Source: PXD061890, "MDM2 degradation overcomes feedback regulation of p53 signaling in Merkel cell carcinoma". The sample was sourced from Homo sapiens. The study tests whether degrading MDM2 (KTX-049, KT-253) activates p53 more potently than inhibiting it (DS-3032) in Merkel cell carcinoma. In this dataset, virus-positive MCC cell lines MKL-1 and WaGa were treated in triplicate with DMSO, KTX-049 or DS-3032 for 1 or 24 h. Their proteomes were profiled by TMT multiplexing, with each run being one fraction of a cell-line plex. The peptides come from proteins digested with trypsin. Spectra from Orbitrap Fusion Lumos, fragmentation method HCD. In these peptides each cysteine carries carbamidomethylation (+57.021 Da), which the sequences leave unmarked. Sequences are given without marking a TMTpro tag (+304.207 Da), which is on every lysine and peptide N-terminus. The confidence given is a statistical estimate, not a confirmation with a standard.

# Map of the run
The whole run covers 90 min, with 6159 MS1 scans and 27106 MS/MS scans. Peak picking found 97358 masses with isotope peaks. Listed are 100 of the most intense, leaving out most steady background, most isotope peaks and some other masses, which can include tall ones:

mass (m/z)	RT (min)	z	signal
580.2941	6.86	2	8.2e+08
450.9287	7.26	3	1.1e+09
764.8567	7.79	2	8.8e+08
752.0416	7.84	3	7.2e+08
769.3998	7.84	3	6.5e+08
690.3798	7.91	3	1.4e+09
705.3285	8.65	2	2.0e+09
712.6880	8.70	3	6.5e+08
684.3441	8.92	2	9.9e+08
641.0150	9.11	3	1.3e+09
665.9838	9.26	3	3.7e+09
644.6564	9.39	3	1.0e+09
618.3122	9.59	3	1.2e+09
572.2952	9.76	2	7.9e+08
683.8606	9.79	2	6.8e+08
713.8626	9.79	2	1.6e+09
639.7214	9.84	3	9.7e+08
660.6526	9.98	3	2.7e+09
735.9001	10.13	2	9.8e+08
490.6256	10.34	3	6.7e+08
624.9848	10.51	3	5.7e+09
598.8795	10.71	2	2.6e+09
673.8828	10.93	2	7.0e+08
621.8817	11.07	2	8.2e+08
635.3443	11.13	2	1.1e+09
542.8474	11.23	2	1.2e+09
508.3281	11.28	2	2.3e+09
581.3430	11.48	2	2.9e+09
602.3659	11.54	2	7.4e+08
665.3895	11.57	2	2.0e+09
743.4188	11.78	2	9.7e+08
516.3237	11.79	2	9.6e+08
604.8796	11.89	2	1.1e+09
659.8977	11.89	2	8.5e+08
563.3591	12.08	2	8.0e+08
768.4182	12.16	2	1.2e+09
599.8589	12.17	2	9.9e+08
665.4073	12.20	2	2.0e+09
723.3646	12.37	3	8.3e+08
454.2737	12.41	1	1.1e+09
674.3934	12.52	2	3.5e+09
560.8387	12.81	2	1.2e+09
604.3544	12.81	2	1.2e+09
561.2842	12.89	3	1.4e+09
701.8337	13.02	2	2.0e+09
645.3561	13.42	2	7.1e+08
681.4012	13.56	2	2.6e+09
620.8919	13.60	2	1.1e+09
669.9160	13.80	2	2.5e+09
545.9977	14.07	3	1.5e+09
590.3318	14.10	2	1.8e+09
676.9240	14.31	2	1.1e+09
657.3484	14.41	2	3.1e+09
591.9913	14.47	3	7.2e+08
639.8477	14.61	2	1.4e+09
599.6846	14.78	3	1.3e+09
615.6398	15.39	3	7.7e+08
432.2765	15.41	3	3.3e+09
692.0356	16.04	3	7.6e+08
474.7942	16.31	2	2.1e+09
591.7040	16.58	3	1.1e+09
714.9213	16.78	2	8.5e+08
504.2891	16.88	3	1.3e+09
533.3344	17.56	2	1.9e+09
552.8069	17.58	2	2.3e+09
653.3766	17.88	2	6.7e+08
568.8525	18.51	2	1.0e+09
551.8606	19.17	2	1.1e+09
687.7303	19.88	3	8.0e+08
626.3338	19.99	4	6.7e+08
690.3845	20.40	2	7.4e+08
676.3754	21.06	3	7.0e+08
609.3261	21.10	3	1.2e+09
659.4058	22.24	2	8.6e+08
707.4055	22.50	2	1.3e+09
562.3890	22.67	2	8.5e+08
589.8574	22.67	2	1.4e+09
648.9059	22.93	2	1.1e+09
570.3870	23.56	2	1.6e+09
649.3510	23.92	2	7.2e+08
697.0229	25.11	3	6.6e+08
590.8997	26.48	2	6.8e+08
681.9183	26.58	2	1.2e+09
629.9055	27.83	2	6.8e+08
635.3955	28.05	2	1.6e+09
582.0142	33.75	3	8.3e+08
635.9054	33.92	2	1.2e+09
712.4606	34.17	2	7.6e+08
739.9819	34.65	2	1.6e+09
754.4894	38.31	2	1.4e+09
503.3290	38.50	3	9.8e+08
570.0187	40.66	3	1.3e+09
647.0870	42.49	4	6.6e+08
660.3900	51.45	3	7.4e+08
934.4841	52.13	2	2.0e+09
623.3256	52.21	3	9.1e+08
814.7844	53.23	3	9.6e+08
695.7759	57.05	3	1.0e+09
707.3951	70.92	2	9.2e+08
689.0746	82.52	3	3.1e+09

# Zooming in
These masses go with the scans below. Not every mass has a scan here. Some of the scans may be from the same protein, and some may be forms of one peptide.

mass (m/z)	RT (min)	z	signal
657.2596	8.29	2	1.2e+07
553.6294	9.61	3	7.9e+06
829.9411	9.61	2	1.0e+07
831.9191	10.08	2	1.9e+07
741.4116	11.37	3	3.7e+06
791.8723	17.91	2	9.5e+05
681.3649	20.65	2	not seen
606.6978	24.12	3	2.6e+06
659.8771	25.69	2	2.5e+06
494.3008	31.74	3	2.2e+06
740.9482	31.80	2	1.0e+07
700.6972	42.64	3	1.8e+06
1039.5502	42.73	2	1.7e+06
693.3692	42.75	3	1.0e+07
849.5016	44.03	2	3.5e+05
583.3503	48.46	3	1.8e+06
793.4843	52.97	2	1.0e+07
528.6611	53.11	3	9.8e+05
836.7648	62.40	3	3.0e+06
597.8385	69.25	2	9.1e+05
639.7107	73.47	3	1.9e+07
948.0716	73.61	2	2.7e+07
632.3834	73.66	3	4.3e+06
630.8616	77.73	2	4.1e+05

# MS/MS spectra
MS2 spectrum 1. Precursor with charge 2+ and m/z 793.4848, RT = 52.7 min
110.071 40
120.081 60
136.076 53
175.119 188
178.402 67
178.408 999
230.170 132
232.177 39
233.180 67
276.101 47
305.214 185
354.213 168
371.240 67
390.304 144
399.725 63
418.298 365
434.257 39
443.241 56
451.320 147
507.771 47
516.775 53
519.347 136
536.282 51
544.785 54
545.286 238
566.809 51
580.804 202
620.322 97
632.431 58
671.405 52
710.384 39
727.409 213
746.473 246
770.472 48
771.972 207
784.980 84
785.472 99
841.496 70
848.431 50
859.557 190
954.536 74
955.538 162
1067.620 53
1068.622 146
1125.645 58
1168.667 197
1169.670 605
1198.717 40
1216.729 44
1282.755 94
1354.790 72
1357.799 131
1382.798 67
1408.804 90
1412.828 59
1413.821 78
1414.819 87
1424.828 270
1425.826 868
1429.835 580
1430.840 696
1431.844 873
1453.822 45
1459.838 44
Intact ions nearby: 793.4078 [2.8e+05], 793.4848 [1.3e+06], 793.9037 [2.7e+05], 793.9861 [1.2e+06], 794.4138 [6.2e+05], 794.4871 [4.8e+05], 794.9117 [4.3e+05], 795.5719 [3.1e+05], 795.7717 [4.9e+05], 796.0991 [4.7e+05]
Sequences that fit:
1. ITLNLPASTPVR (prob. 99%)
Protein: Ubiquitin carboxyl-terminal hydrolase 47 (USP47, Q96K76)
Annotated peaks:
- y1, 175.119
- intact tag, 305.214
- y3-NH3, 354.213
- y3, 371.240
- a1, 390.304
- b1, 418.298
- b2, 519.347
- b3, 632.431
- y7-NH3, 710.384
- y7, 727.409
- b4, 746.473
- b5, 859.557
- y9, 954.536
- y10, 1067.620
- y11, 1168.667

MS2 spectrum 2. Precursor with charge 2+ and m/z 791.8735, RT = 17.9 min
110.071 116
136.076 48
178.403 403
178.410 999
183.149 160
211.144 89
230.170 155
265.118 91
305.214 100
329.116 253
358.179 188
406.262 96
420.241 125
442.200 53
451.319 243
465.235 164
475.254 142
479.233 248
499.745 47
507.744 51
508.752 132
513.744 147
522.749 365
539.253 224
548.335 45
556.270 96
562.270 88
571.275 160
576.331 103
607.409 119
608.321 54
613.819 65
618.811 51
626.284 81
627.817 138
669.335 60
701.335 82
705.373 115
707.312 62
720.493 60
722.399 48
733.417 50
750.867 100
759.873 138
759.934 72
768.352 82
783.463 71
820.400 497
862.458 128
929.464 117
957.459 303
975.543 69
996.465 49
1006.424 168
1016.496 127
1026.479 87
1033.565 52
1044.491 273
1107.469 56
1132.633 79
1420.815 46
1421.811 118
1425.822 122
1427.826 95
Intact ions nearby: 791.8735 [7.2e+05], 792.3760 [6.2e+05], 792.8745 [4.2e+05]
Sequences that fit:
1. DGVEDHSPLM[Oxidation]Y (prob. 99%)
Protein: Inositol 1,4,5-trisphosphate-gated calcium channel ITPR3 (ITPR3, Q14573)
Annotated peaks:
- immonium H, 110.071
- immonium Y, 136.076
- internal PL-CO, 183.149
- internal PL, 211.144
- y2-CH4SO, 265.118
- intact tag, 305.214
- y2, 329.116
- internal PLM[Oxidation], 358.179
- b1, 420.241
- y3, 442.200
- y4-CH4SO, 475.254
- b6^2+, 479.233
- b7-H2O^2+, 513.744
- b7^2+, 522.749
- y4, 539.253
- a3, 548.335
- b8-H2O^2+, 562.270
- b8^2+, 571.275
- b3, 576.331
- b9-H2O^2+, 618.811
- y5, 626.284
- b9^2+, 627.817
- b10^2+, 701.335
- b4, 705.373
- prec-CH4SO^2+, 759.873
- b5, 820.400
- a6, 929.464
- b6, 957.459
- a7, 1016.496
- b7-H2O, 1026.479
- b7, 1044.491

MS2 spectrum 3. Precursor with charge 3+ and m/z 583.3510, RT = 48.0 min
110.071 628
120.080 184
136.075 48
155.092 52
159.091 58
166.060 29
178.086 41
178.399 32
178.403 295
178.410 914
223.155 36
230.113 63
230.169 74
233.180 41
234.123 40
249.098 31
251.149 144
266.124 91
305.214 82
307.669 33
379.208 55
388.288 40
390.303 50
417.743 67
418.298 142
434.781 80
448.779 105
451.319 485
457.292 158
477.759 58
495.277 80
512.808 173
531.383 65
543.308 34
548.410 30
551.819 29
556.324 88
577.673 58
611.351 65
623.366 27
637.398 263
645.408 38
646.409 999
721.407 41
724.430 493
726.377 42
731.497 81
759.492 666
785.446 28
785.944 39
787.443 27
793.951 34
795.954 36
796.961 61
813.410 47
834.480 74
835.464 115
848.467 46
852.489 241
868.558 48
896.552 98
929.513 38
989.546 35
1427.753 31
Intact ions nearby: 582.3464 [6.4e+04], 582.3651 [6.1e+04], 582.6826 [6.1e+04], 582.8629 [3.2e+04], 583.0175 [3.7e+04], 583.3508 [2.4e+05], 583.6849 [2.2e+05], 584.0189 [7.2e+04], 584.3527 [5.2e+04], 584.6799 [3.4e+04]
Sequences that fit:
1. LLDLHQSWK (prob. 99%)
Protein: Geranylgeranyl transferase type-1 subunit beta (PGGT1B, P53609)
Annotated peaks:
- immonium H, 110.071
- immonium W, 159.091
- internal LH-CO, 223.155
- internal LH, 251.149
- internal HQ, 266.124
- intact tag, 305.214
- internal LHQ, 379.208
- a1, 390.303
- y4-H2O^2+, 417.743
- b1, 418.298
- b5^2+, 448.779
- y1, 451.319
- y5^2+, 495.277
- b6^2+, 512.808
- b2, 531.383
- y6-NH3^2+, 543.308
- y6^2+, 551.819
- b7^2+, 556.324
- prec-NH3^3+, 577.673
- y2, 637.398
- b3, 646.409
- y3, 724.430
- a4, 731.497
- b4, 759.492
- y4-H2O, 834.480
- y4-NH3, 835.464
- y4, 852.489
- a5, 868.558
- b5, 896.552
- y5, 989.546

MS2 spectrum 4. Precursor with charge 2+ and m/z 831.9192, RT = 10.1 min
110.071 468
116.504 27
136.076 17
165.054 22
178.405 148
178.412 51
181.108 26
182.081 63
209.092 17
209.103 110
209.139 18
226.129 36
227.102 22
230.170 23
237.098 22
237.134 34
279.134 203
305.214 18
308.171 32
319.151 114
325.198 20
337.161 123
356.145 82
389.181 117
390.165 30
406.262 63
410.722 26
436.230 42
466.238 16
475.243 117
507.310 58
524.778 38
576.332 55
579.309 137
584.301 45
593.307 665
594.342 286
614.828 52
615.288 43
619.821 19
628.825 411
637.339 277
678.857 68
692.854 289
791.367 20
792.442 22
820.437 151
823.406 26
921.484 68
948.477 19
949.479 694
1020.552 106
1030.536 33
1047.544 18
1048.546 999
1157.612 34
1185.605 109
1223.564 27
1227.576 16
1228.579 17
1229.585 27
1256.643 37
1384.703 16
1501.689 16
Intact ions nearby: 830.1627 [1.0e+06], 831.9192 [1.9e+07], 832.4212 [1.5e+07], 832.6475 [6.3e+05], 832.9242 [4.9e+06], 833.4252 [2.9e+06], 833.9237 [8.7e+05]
Sequences that fit:
1. TTSPEEVHAQPY (prob. 99%)
Protein: Ubiquitin carboxyl-terminal hydrolase 11 (USP11, P51784)
Annotated peaks:
- immonium H, 110.071
- immonium Y, 136.076
- internal HA-CO, 181.108
- y1, 182.081
- internal PE-H2O, 209.092
- internal HA, 209.103
- internal VH-CO, 209.139
- internal PE, 227.102
- internal VH, 237.134
- y2, 279.134
- intact tag, 305.214
- internal VHA, 308.171
- internal HAQ, 337.161
- internal PEE, 356.145
- y3-H2O, 389.181
- y3-NH3, 390.165
- b1, 406.262
- internal VHAQ, 436.230
- b2, 507.310
- b3-H2O, 576.332
- b8-H2O^2+, 584.301
- b8^2+, 593.307
- b3, 594.342
- y5, 615.288
- b9-H2O^2+, 619.821
- b9^2+, 628.825
- b10^2+, 692.854
- a5, 792.442
- b5, 820.437
- prec-NH3^2+, 823.406
- a6, 921.484
- b6, 949.479
- a7, 1020.552
- b7-H2O, 1030.536
- b7, 1048.546
- a8, 1157.612
- b8, 1185.605
- b9, 1256.643
- b10, 1384.703

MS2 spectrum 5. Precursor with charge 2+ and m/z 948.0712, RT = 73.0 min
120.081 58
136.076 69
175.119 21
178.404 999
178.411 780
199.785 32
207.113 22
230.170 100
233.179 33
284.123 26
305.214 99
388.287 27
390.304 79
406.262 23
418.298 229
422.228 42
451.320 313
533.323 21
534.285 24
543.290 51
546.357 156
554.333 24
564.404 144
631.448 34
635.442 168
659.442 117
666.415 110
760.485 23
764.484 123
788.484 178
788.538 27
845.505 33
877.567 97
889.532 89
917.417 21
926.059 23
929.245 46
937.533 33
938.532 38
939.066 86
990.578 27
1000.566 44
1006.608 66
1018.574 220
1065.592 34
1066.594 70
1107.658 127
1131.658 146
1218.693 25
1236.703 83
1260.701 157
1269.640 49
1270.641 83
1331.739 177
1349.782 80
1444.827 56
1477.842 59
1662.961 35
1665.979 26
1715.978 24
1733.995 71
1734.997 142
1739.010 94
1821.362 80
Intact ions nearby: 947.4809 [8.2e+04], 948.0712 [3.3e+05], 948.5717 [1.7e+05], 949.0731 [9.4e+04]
Sequences that fit:
1. LQLETEIEALK (prob. 99%)
Protein: Keratin, type I cytoskeletal 18 (KRT18, P05783) (or a close relative)
Annotated peaks:
- intact tag, 305.214
- a1, 390.304
- b1, 418.298
- y1, 451.320
- b2, 546.357
- y7^2+, 554.333
- y2, 564.404
- a3, 631.448
- y3, 635.442
- b3, 659.442
- a4, 760.485
- y4, 764.484
- b4, 788.484
- y5, 877.567
- b5, 889.532
- prec-H2O^2+, 939.066
- a6, 990.578
- b6-H2O, 1000.566
- y6, 1006.608
- b6, 1018.574
- y7, 1107.658
- b7, 1131.658
- y8-H2O, 1218.693
- y8, 1236.703
- b8, 1260.701
- b9, 1331.739
- y9, 1349.782
- b10, 1444.827
- y10, 1477.842

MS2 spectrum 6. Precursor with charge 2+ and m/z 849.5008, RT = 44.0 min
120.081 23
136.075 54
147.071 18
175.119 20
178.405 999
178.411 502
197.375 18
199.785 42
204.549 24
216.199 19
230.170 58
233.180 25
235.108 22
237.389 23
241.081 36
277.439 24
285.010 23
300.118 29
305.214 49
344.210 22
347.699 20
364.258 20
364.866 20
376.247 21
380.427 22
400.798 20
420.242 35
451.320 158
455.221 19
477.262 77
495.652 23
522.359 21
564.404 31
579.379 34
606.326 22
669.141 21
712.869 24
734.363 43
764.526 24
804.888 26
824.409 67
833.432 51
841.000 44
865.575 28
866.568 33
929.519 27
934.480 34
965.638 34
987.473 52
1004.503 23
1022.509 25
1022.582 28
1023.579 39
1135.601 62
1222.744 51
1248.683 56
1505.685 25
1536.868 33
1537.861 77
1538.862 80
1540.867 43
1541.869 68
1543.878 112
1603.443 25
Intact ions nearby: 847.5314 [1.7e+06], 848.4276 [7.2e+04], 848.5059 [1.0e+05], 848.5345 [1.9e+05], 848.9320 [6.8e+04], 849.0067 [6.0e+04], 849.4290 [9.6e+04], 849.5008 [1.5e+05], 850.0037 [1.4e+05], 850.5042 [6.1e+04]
Sequences that fit:
1. GDAGEVTSLLK (prob. 90%)
Protein: NGFI-A-binding protein 2 (NAB2, Q15742)
Annotated peaks:
- intact tag, 305.214
- y1, 451.320
- b2, 477.262
- y2, 564.404
- b5, 734.363
- y4, 764.526
- b6, 833.432
- y5, 865.575
- b7, 934.480

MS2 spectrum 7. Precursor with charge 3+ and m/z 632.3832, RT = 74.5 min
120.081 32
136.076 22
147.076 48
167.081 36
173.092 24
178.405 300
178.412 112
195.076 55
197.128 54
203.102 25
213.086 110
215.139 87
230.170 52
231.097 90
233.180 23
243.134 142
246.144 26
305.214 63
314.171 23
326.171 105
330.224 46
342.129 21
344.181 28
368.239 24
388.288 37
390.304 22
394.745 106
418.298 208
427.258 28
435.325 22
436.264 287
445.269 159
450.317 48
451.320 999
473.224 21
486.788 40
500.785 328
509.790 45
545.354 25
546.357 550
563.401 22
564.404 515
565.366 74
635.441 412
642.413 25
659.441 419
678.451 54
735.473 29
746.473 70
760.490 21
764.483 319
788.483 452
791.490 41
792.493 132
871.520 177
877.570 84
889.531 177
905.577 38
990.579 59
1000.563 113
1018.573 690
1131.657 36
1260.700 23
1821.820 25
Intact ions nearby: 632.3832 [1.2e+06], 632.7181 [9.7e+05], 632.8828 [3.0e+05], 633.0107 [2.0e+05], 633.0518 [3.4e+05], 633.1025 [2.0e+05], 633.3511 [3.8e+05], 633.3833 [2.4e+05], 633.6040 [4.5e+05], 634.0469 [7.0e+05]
The same neutral mass as scan 5, in a different charge state, but 2 min later. The peaks in common include that scan's b6, b7, b8, y1, y2, y3, y4 and y5.
Sequences that fit:
1. LQLETEIEALK (prob. 99%)
Protein: Keratin, type I cytoskeletal 18 (KRT18, P05783) (or a close relative)
Annotated peaks:
- internal ET-CO, 203.102
- internal ET-H2O, 213.086
- internal LE-CO, 215.139
- internal ET, 231.097
- internal LE, 243.134
- intact tag, 305.214
- internal IEA, 314.171
- internal LET-H2O, 326.171
- internal LET, 344.181
- a1, 390.304
- b1, 418.298
- y1, 451.320
- internal LETE, 473.224
- b2, 546.357
- y2, 564.404
- y3, 635.441
- b3-NH3, 642.413
- b3, 659.441
- y4-H2O, 746.473
- a4, 760.490
- y4, 764.483
- b4, 788.483
- b5-H2O, 871.520
- y5, 877.570
- b5, 889.531
- a6, 990.579
- b6-H2O, 1000.563
- b6, 1018.573
- b7, 1131.657
- b8, 1260.700

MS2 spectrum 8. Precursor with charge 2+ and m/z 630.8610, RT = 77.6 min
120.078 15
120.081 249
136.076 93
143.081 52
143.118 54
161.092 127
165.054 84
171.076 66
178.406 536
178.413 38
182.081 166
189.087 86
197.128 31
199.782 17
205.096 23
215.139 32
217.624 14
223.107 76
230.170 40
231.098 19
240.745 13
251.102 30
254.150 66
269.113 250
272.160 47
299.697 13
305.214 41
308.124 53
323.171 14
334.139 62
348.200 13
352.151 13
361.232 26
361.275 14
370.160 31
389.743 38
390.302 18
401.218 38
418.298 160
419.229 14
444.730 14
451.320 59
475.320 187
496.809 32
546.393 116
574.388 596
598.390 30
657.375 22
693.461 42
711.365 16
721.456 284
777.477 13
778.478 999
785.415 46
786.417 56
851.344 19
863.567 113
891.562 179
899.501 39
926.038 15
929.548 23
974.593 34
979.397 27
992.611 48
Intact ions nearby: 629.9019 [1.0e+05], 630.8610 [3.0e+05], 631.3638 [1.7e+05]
Sequences that fit:
1. LGVFGITSY (prob. 99%)
Protein: Dipeptidyl peptidase 9 (DPP9, Q86TI2)
Annotated peaks:
- immonium F, 120.081
- immonium Y, 136.076
- internal TS-CO, 161.092
- internal TS-H2O, 171.076
- y1, 182.081
- internal TS, 189.087
- internal IT-H2O, 197.128
- internal FG, 205.096
- internal IT, 215.139
- y2-H2O, 251.102
- internal GIT-H2O, 254.150
- y2, 269.113
- internal GIT, 272.160
- intact tag, 305.214
- y3-H2O, 352.151
- y3, 370.160
- a1, 390.302
- b1, 418.298
- internal FGIT, 419.229
- b2, 475.320
- a3, 546.393
- b3, 574.388
- a4, 693.461
- b4, 721.456
- b5, 778.478
- a6, 863.567
- b6, 891.562
- b7-H2O, 974.593
- b7, 992.611

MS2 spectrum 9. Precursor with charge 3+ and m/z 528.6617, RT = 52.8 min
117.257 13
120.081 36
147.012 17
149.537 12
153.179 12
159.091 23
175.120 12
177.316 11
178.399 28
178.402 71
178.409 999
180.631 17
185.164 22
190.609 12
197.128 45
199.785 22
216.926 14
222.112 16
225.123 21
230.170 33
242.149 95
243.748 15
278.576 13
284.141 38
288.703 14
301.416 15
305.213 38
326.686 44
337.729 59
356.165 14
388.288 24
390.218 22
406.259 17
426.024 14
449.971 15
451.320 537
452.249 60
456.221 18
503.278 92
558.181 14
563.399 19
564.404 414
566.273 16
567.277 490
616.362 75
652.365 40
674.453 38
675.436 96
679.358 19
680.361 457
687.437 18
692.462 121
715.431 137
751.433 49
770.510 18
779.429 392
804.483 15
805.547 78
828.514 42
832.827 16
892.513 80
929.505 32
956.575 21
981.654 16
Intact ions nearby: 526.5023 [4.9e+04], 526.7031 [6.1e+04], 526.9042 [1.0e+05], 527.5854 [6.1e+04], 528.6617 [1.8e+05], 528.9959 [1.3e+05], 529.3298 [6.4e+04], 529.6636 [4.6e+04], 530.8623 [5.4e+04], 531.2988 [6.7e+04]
Sequences that fit:
1. M[Oxidation]DLVLQLK (prob. 99%)
Protein: Inositol 1,4,5-trisphosphate-gated calcium channel ITPR3 (ITPR3, Q14573) (or a close relative)
Annotated peaks:
- internal LQ, 242.149
- intact tag, 305.213
- y1, 451.320
- b1, 452.249
- b2-CH4SO, 503.278
- y2, 564.404
- b2, 567.277
- b3-CH4SO, 616.362
- a3, 652.365
- y3-H2O, 674.453
- y3-NH3, 675.436
- b3, 680.361
- y3, 692.462
- b4-CH4SO, 715.431
- a4, 751.433
- b4, 779.429
- y4, 805.547
- b5-CH4SO, 828.514
- b5, 892.513
- b6-CH4SO, 956.575

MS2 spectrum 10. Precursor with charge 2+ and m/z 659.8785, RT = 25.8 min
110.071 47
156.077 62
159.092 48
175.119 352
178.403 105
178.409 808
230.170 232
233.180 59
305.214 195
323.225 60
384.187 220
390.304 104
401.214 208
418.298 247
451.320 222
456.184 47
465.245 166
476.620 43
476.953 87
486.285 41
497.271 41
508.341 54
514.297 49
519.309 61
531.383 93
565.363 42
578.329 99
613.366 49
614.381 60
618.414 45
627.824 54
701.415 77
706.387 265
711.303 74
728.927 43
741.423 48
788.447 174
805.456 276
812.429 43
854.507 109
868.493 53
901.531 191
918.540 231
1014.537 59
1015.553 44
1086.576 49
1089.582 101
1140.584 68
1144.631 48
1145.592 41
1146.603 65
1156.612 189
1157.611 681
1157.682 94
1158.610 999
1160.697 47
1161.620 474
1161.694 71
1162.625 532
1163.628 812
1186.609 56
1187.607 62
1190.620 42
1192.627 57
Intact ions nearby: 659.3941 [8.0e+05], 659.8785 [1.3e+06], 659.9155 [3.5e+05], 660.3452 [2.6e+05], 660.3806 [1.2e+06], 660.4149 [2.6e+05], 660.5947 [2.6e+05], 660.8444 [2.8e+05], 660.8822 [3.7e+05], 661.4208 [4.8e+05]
Sequences that fit:
1. CLQVLPER (prob. 99%)
Protein: Geranylgeranyl transferase type-1 subunit beta (PGGT1B, P53609)
Annotated peaks:
- y1, 175.119
- intact tag, 305.214
- y3-NH3, 384.187
- y3, 401.214
- b1, 465.245
- y4-NH3, 497.271
- y4, 514.297
- b2, 578.329
- y5, 613.366
- b3, 706.387
- y6, 741.423
- b4, 805.456
- y7, 854.507
- b5, 918.540
- b7, 1144.631

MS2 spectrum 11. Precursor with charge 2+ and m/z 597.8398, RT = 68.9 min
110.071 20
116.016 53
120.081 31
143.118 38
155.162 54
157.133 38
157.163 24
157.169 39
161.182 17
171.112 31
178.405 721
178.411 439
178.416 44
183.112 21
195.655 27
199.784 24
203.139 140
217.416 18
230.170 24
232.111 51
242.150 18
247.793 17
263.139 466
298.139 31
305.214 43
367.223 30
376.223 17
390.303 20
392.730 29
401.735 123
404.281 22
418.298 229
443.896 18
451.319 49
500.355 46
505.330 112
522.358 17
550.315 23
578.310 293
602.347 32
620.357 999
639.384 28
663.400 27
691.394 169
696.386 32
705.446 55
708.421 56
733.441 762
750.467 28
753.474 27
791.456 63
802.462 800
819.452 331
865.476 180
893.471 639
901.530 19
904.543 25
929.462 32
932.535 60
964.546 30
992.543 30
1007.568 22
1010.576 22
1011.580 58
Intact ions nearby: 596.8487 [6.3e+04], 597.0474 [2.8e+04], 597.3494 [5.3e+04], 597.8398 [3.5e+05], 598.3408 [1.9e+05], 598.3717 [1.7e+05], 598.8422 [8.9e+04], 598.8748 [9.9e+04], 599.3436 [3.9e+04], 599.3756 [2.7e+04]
Sequences that fit:
1. ISDLCVAL (prob. 98%)
Protein: Ubiquitin carboxyl-terminal hydrolase 11 (USP11, P51784)
Annotated peaks:
- y2, 203.139
- intact tag, 305.214
- a1, 390.303
- b1, 418.298
- b2, 505.330
- b3-H2O, 602.347
- b3, 620.357
- a4, 705.446
- b4, 733.441
- a5, 865.476
- b5, 893.471
- a6, 964.546
- b6, 992.543

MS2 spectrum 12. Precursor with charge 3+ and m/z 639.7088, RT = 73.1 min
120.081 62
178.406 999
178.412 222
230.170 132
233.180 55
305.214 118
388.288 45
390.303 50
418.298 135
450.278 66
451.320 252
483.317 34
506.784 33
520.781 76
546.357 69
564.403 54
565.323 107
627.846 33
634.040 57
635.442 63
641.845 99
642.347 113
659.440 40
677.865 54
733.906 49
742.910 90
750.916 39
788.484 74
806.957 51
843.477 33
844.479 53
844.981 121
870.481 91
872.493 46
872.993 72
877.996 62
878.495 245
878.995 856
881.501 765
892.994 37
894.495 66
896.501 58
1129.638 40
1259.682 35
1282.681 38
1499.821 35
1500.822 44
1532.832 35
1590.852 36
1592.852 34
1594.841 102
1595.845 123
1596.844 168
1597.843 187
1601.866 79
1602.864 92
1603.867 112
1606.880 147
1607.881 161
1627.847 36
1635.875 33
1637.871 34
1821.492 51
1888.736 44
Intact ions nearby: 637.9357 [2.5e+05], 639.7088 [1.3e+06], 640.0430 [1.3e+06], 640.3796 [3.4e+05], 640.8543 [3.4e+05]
Relative to scan 5, the neutral mass is about 21.98 Da heavier. Recurring here: scan 5's b1, b2, b3, b4, y1, y2 and y3. Moved by the same mass, divided by the ion's charge: scan 5's b8 to 1282.681, y7 to 1129.638, y7^2+ to 565.323, y10 to 1499.821.
Sequences that fit:
1. LQLETEIEALK plus a sodium ion in place of a proton (+21.982 Da), site not determined (prob. 90%)
Protein: Keratin, type I cytoskeletal 18 (KRT18, P05783) (or a close relative)
Annotated peaks:
- intact tag, 305.214
- a1, 390.303
- b1, 418.298
- y5^2+, 450.278
- y1, 451.320
- b2, 546.357
- y2, 564.403
- y7^2+, 565.323
- prec-NH3^3+, 634.040
- y3, 635.442
- b3, 659.440
- b4, 788.484
- y7, 1129.638
- b8, 1282.681
- y10, 1499.821
- y10 13C, 1500.822

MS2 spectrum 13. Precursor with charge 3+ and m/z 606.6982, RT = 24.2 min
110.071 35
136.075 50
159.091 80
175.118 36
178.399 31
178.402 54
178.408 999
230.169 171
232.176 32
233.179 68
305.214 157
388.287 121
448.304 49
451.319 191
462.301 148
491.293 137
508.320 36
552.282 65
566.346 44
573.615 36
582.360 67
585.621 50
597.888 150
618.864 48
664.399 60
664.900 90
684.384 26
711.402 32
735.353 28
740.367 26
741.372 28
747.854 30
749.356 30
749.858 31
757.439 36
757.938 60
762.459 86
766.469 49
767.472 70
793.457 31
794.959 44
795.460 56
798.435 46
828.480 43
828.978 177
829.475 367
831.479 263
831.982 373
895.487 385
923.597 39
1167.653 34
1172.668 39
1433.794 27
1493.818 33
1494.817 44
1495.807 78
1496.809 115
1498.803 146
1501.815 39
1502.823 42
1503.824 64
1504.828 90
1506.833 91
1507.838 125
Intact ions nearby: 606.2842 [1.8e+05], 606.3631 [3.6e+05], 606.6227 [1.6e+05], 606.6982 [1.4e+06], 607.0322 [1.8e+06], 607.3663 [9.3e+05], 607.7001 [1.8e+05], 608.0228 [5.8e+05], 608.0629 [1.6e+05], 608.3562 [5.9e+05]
Sequences that fit:
1. WKPSEMK (prob. 99%)
Protein: Ubiquitin carboxyl-terminal hydrolase 47 (USP47, Q96K76)
Annotated peaks:
- immonium W, 159.091
- intact tag, 305.214
- y1, 451.319
- b2^2+, 462.301
- b1, 491.293
- y2, 582.360
- b5^2+, 618.864
- y6^2+, 664.399
- y6^2+ 13C, 664.900
- b6^2+, 684.384
- y3, 711.402
- y4, 798.435
- y5, 895.487
- b2, 923.597

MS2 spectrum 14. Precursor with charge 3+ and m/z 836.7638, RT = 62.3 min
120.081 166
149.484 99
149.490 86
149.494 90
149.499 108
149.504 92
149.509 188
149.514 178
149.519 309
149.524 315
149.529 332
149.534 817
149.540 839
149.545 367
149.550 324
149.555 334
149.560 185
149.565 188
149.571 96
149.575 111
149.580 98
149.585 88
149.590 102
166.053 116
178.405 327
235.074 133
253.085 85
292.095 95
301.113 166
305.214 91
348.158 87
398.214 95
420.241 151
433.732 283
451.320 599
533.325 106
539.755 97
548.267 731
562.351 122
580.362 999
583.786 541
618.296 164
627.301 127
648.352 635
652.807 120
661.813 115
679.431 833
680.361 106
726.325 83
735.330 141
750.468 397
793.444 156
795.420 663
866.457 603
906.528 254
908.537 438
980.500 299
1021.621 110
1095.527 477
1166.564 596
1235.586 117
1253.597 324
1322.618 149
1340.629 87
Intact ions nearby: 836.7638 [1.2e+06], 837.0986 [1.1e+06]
Sequences that fit:
1. DLDFANDASSM[Oxidation]LASAVEK (prob. 99%)
Protein: Inositol 1,4,5-trisphosphate-gated calcium channel ITPR3 (ITPR3, Q14573)
Annotated peaks:
- immonium F, 120.081
- internal SM[Oxidation], 235.074
- internal AND, 301.113
- intact tag, 305.214
- internal SM[Oxidation]L, 348.158
- b1, 420.241
- y1, 451.320
- b2, 533.325
- y2-H2O, 562.351
- y2, 580.362
- b3, 648.352
- y3, 679.431
- y4, 750.468
- b4, 795.420
- b5, 866.457
- y6, 908.537
- b6, 980.500
- y7, 1021.621
- b7, 1095.527
- b8, 1166.564
- b9-H2O, 1235.586
- b9, 1253.597
- b10-H2O, 1322.618
- b10, 1340.629

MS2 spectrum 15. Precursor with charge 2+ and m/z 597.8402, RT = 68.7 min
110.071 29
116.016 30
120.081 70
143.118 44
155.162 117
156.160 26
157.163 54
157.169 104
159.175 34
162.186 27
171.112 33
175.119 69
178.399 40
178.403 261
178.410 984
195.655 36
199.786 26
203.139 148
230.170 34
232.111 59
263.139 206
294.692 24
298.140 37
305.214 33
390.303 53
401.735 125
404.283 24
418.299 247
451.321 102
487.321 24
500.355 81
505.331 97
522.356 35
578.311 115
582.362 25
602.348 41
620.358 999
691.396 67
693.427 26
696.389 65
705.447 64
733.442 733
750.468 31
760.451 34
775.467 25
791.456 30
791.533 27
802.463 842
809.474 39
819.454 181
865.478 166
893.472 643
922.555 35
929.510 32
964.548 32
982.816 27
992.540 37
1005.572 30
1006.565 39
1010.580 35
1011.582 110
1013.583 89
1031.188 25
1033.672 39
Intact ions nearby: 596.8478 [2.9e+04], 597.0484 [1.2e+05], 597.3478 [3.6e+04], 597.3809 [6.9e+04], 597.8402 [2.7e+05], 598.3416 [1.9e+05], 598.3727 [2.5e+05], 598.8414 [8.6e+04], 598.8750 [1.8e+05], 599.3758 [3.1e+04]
Same precursor as scan 11 and at about the same time. The peaks in common include that scan's b1, b2, b3, b4, b5, b6 and y2.
Sequences that fit:
1. ISDLCVAL (prob. 98%)
Protein: Ubiquitin carboxyl-terminal hydrolase 11 (USP11, P51784)
Annotated peaks:
- y2, 203.139
- intact tag, 305.214
- a1, 390.303
- b1, 418.299
- b2-H2O, 487.321
- b2, 505.331
- b3-H2O, 602.348
- b3, 620.358
- a4, 705.447
- b4, 733.442
- a5, 865.478
- b5, 893.472
- a6, 964.548
- b6, 992.540

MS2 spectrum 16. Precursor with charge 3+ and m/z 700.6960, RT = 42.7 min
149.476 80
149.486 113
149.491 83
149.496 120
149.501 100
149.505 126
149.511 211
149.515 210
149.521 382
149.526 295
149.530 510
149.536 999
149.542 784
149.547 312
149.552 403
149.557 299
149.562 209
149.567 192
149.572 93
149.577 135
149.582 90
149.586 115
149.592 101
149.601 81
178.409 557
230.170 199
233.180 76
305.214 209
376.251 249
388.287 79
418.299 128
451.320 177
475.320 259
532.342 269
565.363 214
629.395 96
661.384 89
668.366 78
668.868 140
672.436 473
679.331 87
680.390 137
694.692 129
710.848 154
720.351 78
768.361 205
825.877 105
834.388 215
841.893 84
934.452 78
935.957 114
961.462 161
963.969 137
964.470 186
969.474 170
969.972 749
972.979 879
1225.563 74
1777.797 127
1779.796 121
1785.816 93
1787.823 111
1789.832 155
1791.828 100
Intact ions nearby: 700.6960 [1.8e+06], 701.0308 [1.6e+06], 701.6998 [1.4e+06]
Sequences that fit:
1. LNETLSSFSDDNK with a sodium ion in place of a proton (+21.982 Da) (unlocalised) (prob. 40%)
2. something unlisted (prob. 60%)
Protein: Ubiquitin carboxyl-terminal hydrolase 47 (USP47, Q96K76), if the peptide is right
Annotated peaks:
- intact tag, 305.214
- b1, 418.299
- y1, 451.320
- b2, 532.342
- y2, 565.363
- b3, 661.384
- y3, 680.390
- prec-H2O^3+, 694.692
- y10^2+, 720.351
- y12^2+, 841.893
- y8, 1225.563

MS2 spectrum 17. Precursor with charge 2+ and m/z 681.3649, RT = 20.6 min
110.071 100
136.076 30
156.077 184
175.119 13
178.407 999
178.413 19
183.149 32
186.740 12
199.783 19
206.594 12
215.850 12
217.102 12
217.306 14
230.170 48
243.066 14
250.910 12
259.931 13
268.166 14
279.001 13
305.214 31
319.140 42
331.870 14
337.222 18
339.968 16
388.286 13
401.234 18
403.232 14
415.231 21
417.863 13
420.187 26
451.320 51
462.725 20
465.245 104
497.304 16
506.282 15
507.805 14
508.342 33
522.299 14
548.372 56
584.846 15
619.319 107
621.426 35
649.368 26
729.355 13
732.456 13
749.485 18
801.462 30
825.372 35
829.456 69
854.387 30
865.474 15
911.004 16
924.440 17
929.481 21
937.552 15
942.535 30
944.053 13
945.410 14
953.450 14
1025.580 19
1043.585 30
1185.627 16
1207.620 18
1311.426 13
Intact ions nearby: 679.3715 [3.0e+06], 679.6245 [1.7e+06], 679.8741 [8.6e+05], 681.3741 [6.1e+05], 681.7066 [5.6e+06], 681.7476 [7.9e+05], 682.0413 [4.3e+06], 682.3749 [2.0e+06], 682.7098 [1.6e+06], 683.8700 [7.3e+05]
Sequences that fit:
1. CPGPIITYH (prob. 99%)
Protein: Vacuolar protein sorting-associated protein 72 homolog (VPS72, Q15906)
Annotated peaks:
- immonium H, 110.071
- immonium Y, 136.076
- y1, 156.077
- internal GPI, 268.166
- intact tag, 305.214
- y2, 319.140
- y3, 420.187
- b1, 465.245
- b3, 619.319
- a5, 801.462
- b5, 829.456
- b6, 942.535
- b7-H2O, 1025.580
- b7, 1043.585

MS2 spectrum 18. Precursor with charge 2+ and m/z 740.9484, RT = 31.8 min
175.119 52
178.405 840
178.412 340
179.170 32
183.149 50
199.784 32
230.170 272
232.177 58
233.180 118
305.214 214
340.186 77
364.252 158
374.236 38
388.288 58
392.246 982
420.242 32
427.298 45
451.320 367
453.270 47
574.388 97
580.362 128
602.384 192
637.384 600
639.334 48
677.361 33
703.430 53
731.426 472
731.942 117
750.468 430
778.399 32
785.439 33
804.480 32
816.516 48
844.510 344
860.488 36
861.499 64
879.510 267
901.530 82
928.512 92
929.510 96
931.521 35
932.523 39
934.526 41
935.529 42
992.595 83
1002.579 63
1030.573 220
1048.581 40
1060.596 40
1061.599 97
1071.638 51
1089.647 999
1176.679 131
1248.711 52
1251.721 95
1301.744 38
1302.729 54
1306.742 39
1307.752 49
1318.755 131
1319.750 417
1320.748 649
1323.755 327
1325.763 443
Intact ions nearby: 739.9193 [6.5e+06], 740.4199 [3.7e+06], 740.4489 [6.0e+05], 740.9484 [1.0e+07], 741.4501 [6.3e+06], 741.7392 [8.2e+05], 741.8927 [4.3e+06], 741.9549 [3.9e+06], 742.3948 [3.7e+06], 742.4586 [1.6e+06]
Sequences that fit:
1. SPLELGEK (prob. 99%)
Protein: NGFI-A-binding protein 2 (NAB2, Q15742)
Annotated peaks:
- intact tag, 305.214
- internal PLE, 340.186
- a1, 364.252
- b1, 392.246
- y1, 451.320
- internal PLEL, 453.270
- a3, 574.388
- y2, 580.362
- b3, 602.384
- y3, 637.384
- internal PLELGE, 639.334
- a4, 703.430
- b4, 731.426
- prec-H2O^2+, 731.942
- y4, 750.468
- a5, 816.516
- b5, 844.510
- y5-H2O, 861.499
- y5, 879.510
- b6, 901.530
- y6, 992.595
- a7, 1002.579
- b7, 1030.573
- y7-H2O, 1071.638
- y7, 1089.647

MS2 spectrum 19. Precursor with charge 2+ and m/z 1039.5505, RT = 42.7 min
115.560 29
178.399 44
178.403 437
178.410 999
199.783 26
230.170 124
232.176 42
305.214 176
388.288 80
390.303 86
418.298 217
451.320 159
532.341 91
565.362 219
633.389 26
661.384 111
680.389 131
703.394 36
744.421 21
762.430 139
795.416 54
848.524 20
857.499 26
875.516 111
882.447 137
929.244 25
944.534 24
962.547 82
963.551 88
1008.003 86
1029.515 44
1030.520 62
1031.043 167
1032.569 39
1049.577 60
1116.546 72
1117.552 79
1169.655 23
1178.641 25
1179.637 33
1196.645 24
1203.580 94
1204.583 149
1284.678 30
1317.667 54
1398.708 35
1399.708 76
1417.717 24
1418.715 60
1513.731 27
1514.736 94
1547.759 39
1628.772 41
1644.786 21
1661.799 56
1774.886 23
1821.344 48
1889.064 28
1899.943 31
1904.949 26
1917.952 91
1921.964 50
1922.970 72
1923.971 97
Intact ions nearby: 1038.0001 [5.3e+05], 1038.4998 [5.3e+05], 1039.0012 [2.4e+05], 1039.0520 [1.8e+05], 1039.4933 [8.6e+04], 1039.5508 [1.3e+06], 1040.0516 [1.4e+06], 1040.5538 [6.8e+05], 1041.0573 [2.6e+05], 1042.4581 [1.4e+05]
Sequences that fit:
1. LNETLSSFSDDNK (prob. 99%)
Protein: Ubiquitin carboxyl-terminal hydrolase 47 (USP47, Q96K76)
Annotated peaks:
- intact tag, 305.214
- a1, 390.303
- b1, 418.298
- y1, 451.320
- b2, 532.341
- y2, 565.362
- a3, 633.389
- b3, 661.384
- y3, 680.389
- b4-H2O, 744.421
- b4, 762.430
- y4, 795.416
- b5-H2O, 857.499
- b5, 875.516
- y5, 882.447
- b6-H2O, 944.534
- b6, 962.547
- b6 13C, 963.551
- y6, 1029.515
- prec-NH3^2+, 1031.043
- b7, 1049.577
- y7, 1116.546
- y7 13C, 1117.552
- b8-H2O, 1178.641
- b8-H2O 13C, 1179.637
- b8, 1196.645
- y8, 1203.580
- b10, 1398.708
- y10-H2O, 1399.708
- y10, 1417.717
- b11, 1513.731

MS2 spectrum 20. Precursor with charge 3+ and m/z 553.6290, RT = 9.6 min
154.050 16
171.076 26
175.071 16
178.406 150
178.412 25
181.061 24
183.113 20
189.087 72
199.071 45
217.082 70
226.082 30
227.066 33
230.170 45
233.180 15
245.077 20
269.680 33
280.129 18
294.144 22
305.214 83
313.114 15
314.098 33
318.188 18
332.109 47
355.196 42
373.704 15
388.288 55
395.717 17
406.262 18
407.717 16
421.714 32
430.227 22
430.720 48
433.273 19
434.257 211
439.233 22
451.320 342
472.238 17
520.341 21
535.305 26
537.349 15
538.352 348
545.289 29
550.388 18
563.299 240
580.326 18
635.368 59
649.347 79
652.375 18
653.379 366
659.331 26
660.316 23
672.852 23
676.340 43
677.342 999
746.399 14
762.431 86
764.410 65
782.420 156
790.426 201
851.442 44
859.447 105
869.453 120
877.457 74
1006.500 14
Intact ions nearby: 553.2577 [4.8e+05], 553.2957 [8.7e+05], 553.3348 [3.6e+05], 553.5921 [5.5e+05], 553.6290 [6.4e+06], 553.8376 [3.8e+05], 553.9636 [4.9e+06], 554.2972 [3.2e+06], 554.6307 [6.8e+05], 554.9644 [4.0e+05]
Sequences that fit:
1. EENLSEDSK (prob. 99%)
Protein: Sex comb on midleg-like protein 2 (SCML2, Q9UQR0)
Annotated peaks:
- internal SE-CO, 189.087
- internal SE-H2O, 199.071
- internal SE, 217.082
- internal ED-H2O, 227.066
- internal ED, 245.077
- y2^2+, 269.680
- intact tag, 305.214
- internal SED-H2O, 314.098
- y3-H2O^2+, 318.188
- internal SED, 332.109
- a1, 406.262
- b1, 434.257
- y1, 451.320
- y2-H2O, 520.341
- a2, 535.305
- y2, 538.352
- b2-H2O, 545.289
- b2, 563.299
- y3-H2O, 635.368
- a3, 649.347
- y3, 653.379
- b3-H2O, 659.331
- b3-NH3, 660.316
- b3, 677.342
- a4, 762.431
- y4-H2O, 764.410
- y4, 782.420
- b4, 790.426
- y5-H2O, 851.442
- b5-H2O, 859.447
- y5, 869.453
- b5, 877.457
- b6, 1006.500

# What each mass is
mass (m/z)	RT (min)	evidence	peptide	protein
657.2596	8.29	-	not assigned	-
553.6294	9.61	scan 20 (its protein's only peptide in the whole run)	EENLSEDSK	SCML2 (rests on one peptide)
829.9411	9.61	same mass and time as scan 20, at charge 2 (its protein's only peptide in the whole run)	EENLSEDSK	SCML2 (rests on one peptide)
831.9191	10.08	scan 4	TTSPEEVHAQPY	USP11
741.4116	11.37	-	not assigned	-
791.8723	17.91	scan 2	DGVEDHSPLM[Oxidation]Y	ITPR3
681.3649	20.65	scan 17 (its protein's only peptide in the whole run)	CPGPIITYH	VPS72 (rests on one peptide)
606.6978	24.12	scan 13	WKPSEMK	USP47
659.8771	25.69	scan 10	CLQVLPER	PGGT1B
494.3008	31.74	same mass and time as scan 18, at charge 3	SPLELGEK	NAB2
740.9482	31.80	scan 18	SPLELGEK	NAB2
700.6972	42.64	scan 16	LNETLSSFSDDNK + a sodium ion in place of a proton (+21.982 Da) (site open) (only a guess)	USP47, if the peptide is right
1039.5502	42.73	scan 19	LNETLSSFSDDNK	USP47
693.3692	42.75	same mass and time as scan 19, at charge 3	LNETLSSFSDDNK	USP47
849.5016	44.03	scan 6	GDAGEVTSLLK	NAB2
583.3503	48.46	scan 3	LLDLHQSWK	PGGT1B
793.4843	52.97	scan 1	ITLNLPASTPVR	USP47
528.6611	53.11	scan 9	M[Oxidation]DLVLQLK	ITPR3 (or a close relative)
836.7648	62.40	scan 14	DLDFANDASSM[Oxidation]LASAVEK	ITPR3
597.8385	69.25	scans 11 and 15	ISDLCVAL	USP11
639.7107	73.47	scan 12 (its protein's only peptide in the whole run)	LQLETEIEALK + a sodium ion in place of a proton (+21.982 Da) (site open)	KRT18 (or a close relative) (rests on one peptide)
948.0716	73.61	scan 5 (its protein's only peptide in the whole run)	LQLETEIEALK	KRT18 (or a close relative) (rests on one peptide)
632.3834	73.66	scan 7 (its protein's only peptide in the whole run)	LQLETEIEALK	KRT18 (or a close relative) (rests on one peptide)
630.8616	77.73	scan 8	LGVFGITSY	DPP9

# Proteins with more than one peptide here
- Scans 1, 13 and 19: 3 peptides of Ubiquitin carboxyl-terminal hydrolase 47 (USP47, Q96K76). These scans cover residues 60-71, 1097-1109 and 1232-1238 of its 1375 residues. Scan 16 may belong here too.
- Scans 2, 9 and 14: 3 peptides of Inositol 1,4,5-trisphosphate-gated calcium channel ITPR3 (ITPR3, Q14573). These scans cover residues 441-458, 1354-1364 and 1986-1993 of its 2671 residues. 1 of the peptides could also come from a close relative.
- Scans 3 and 10: 2 peptides of Geranylgeranyl transferase type-1 subunit beta (PGGT1B, P53609). These scans cover residues 32-39 and 354-362 of its 377 residues.
- Scans 4, 11 and 15: 2 peptides of Ubiquitin carboxyl-terminal hydrolase 11 (USP11, P51784). These scans cover residues 522-529 and 731-742 of its 963 residues.
- Scans 6 and 18: 2 peptides of NGFI-A-binding protein 2 (NAB2, Q15742). These scans cover residues 162-169 and 259-269 of its 525 residues.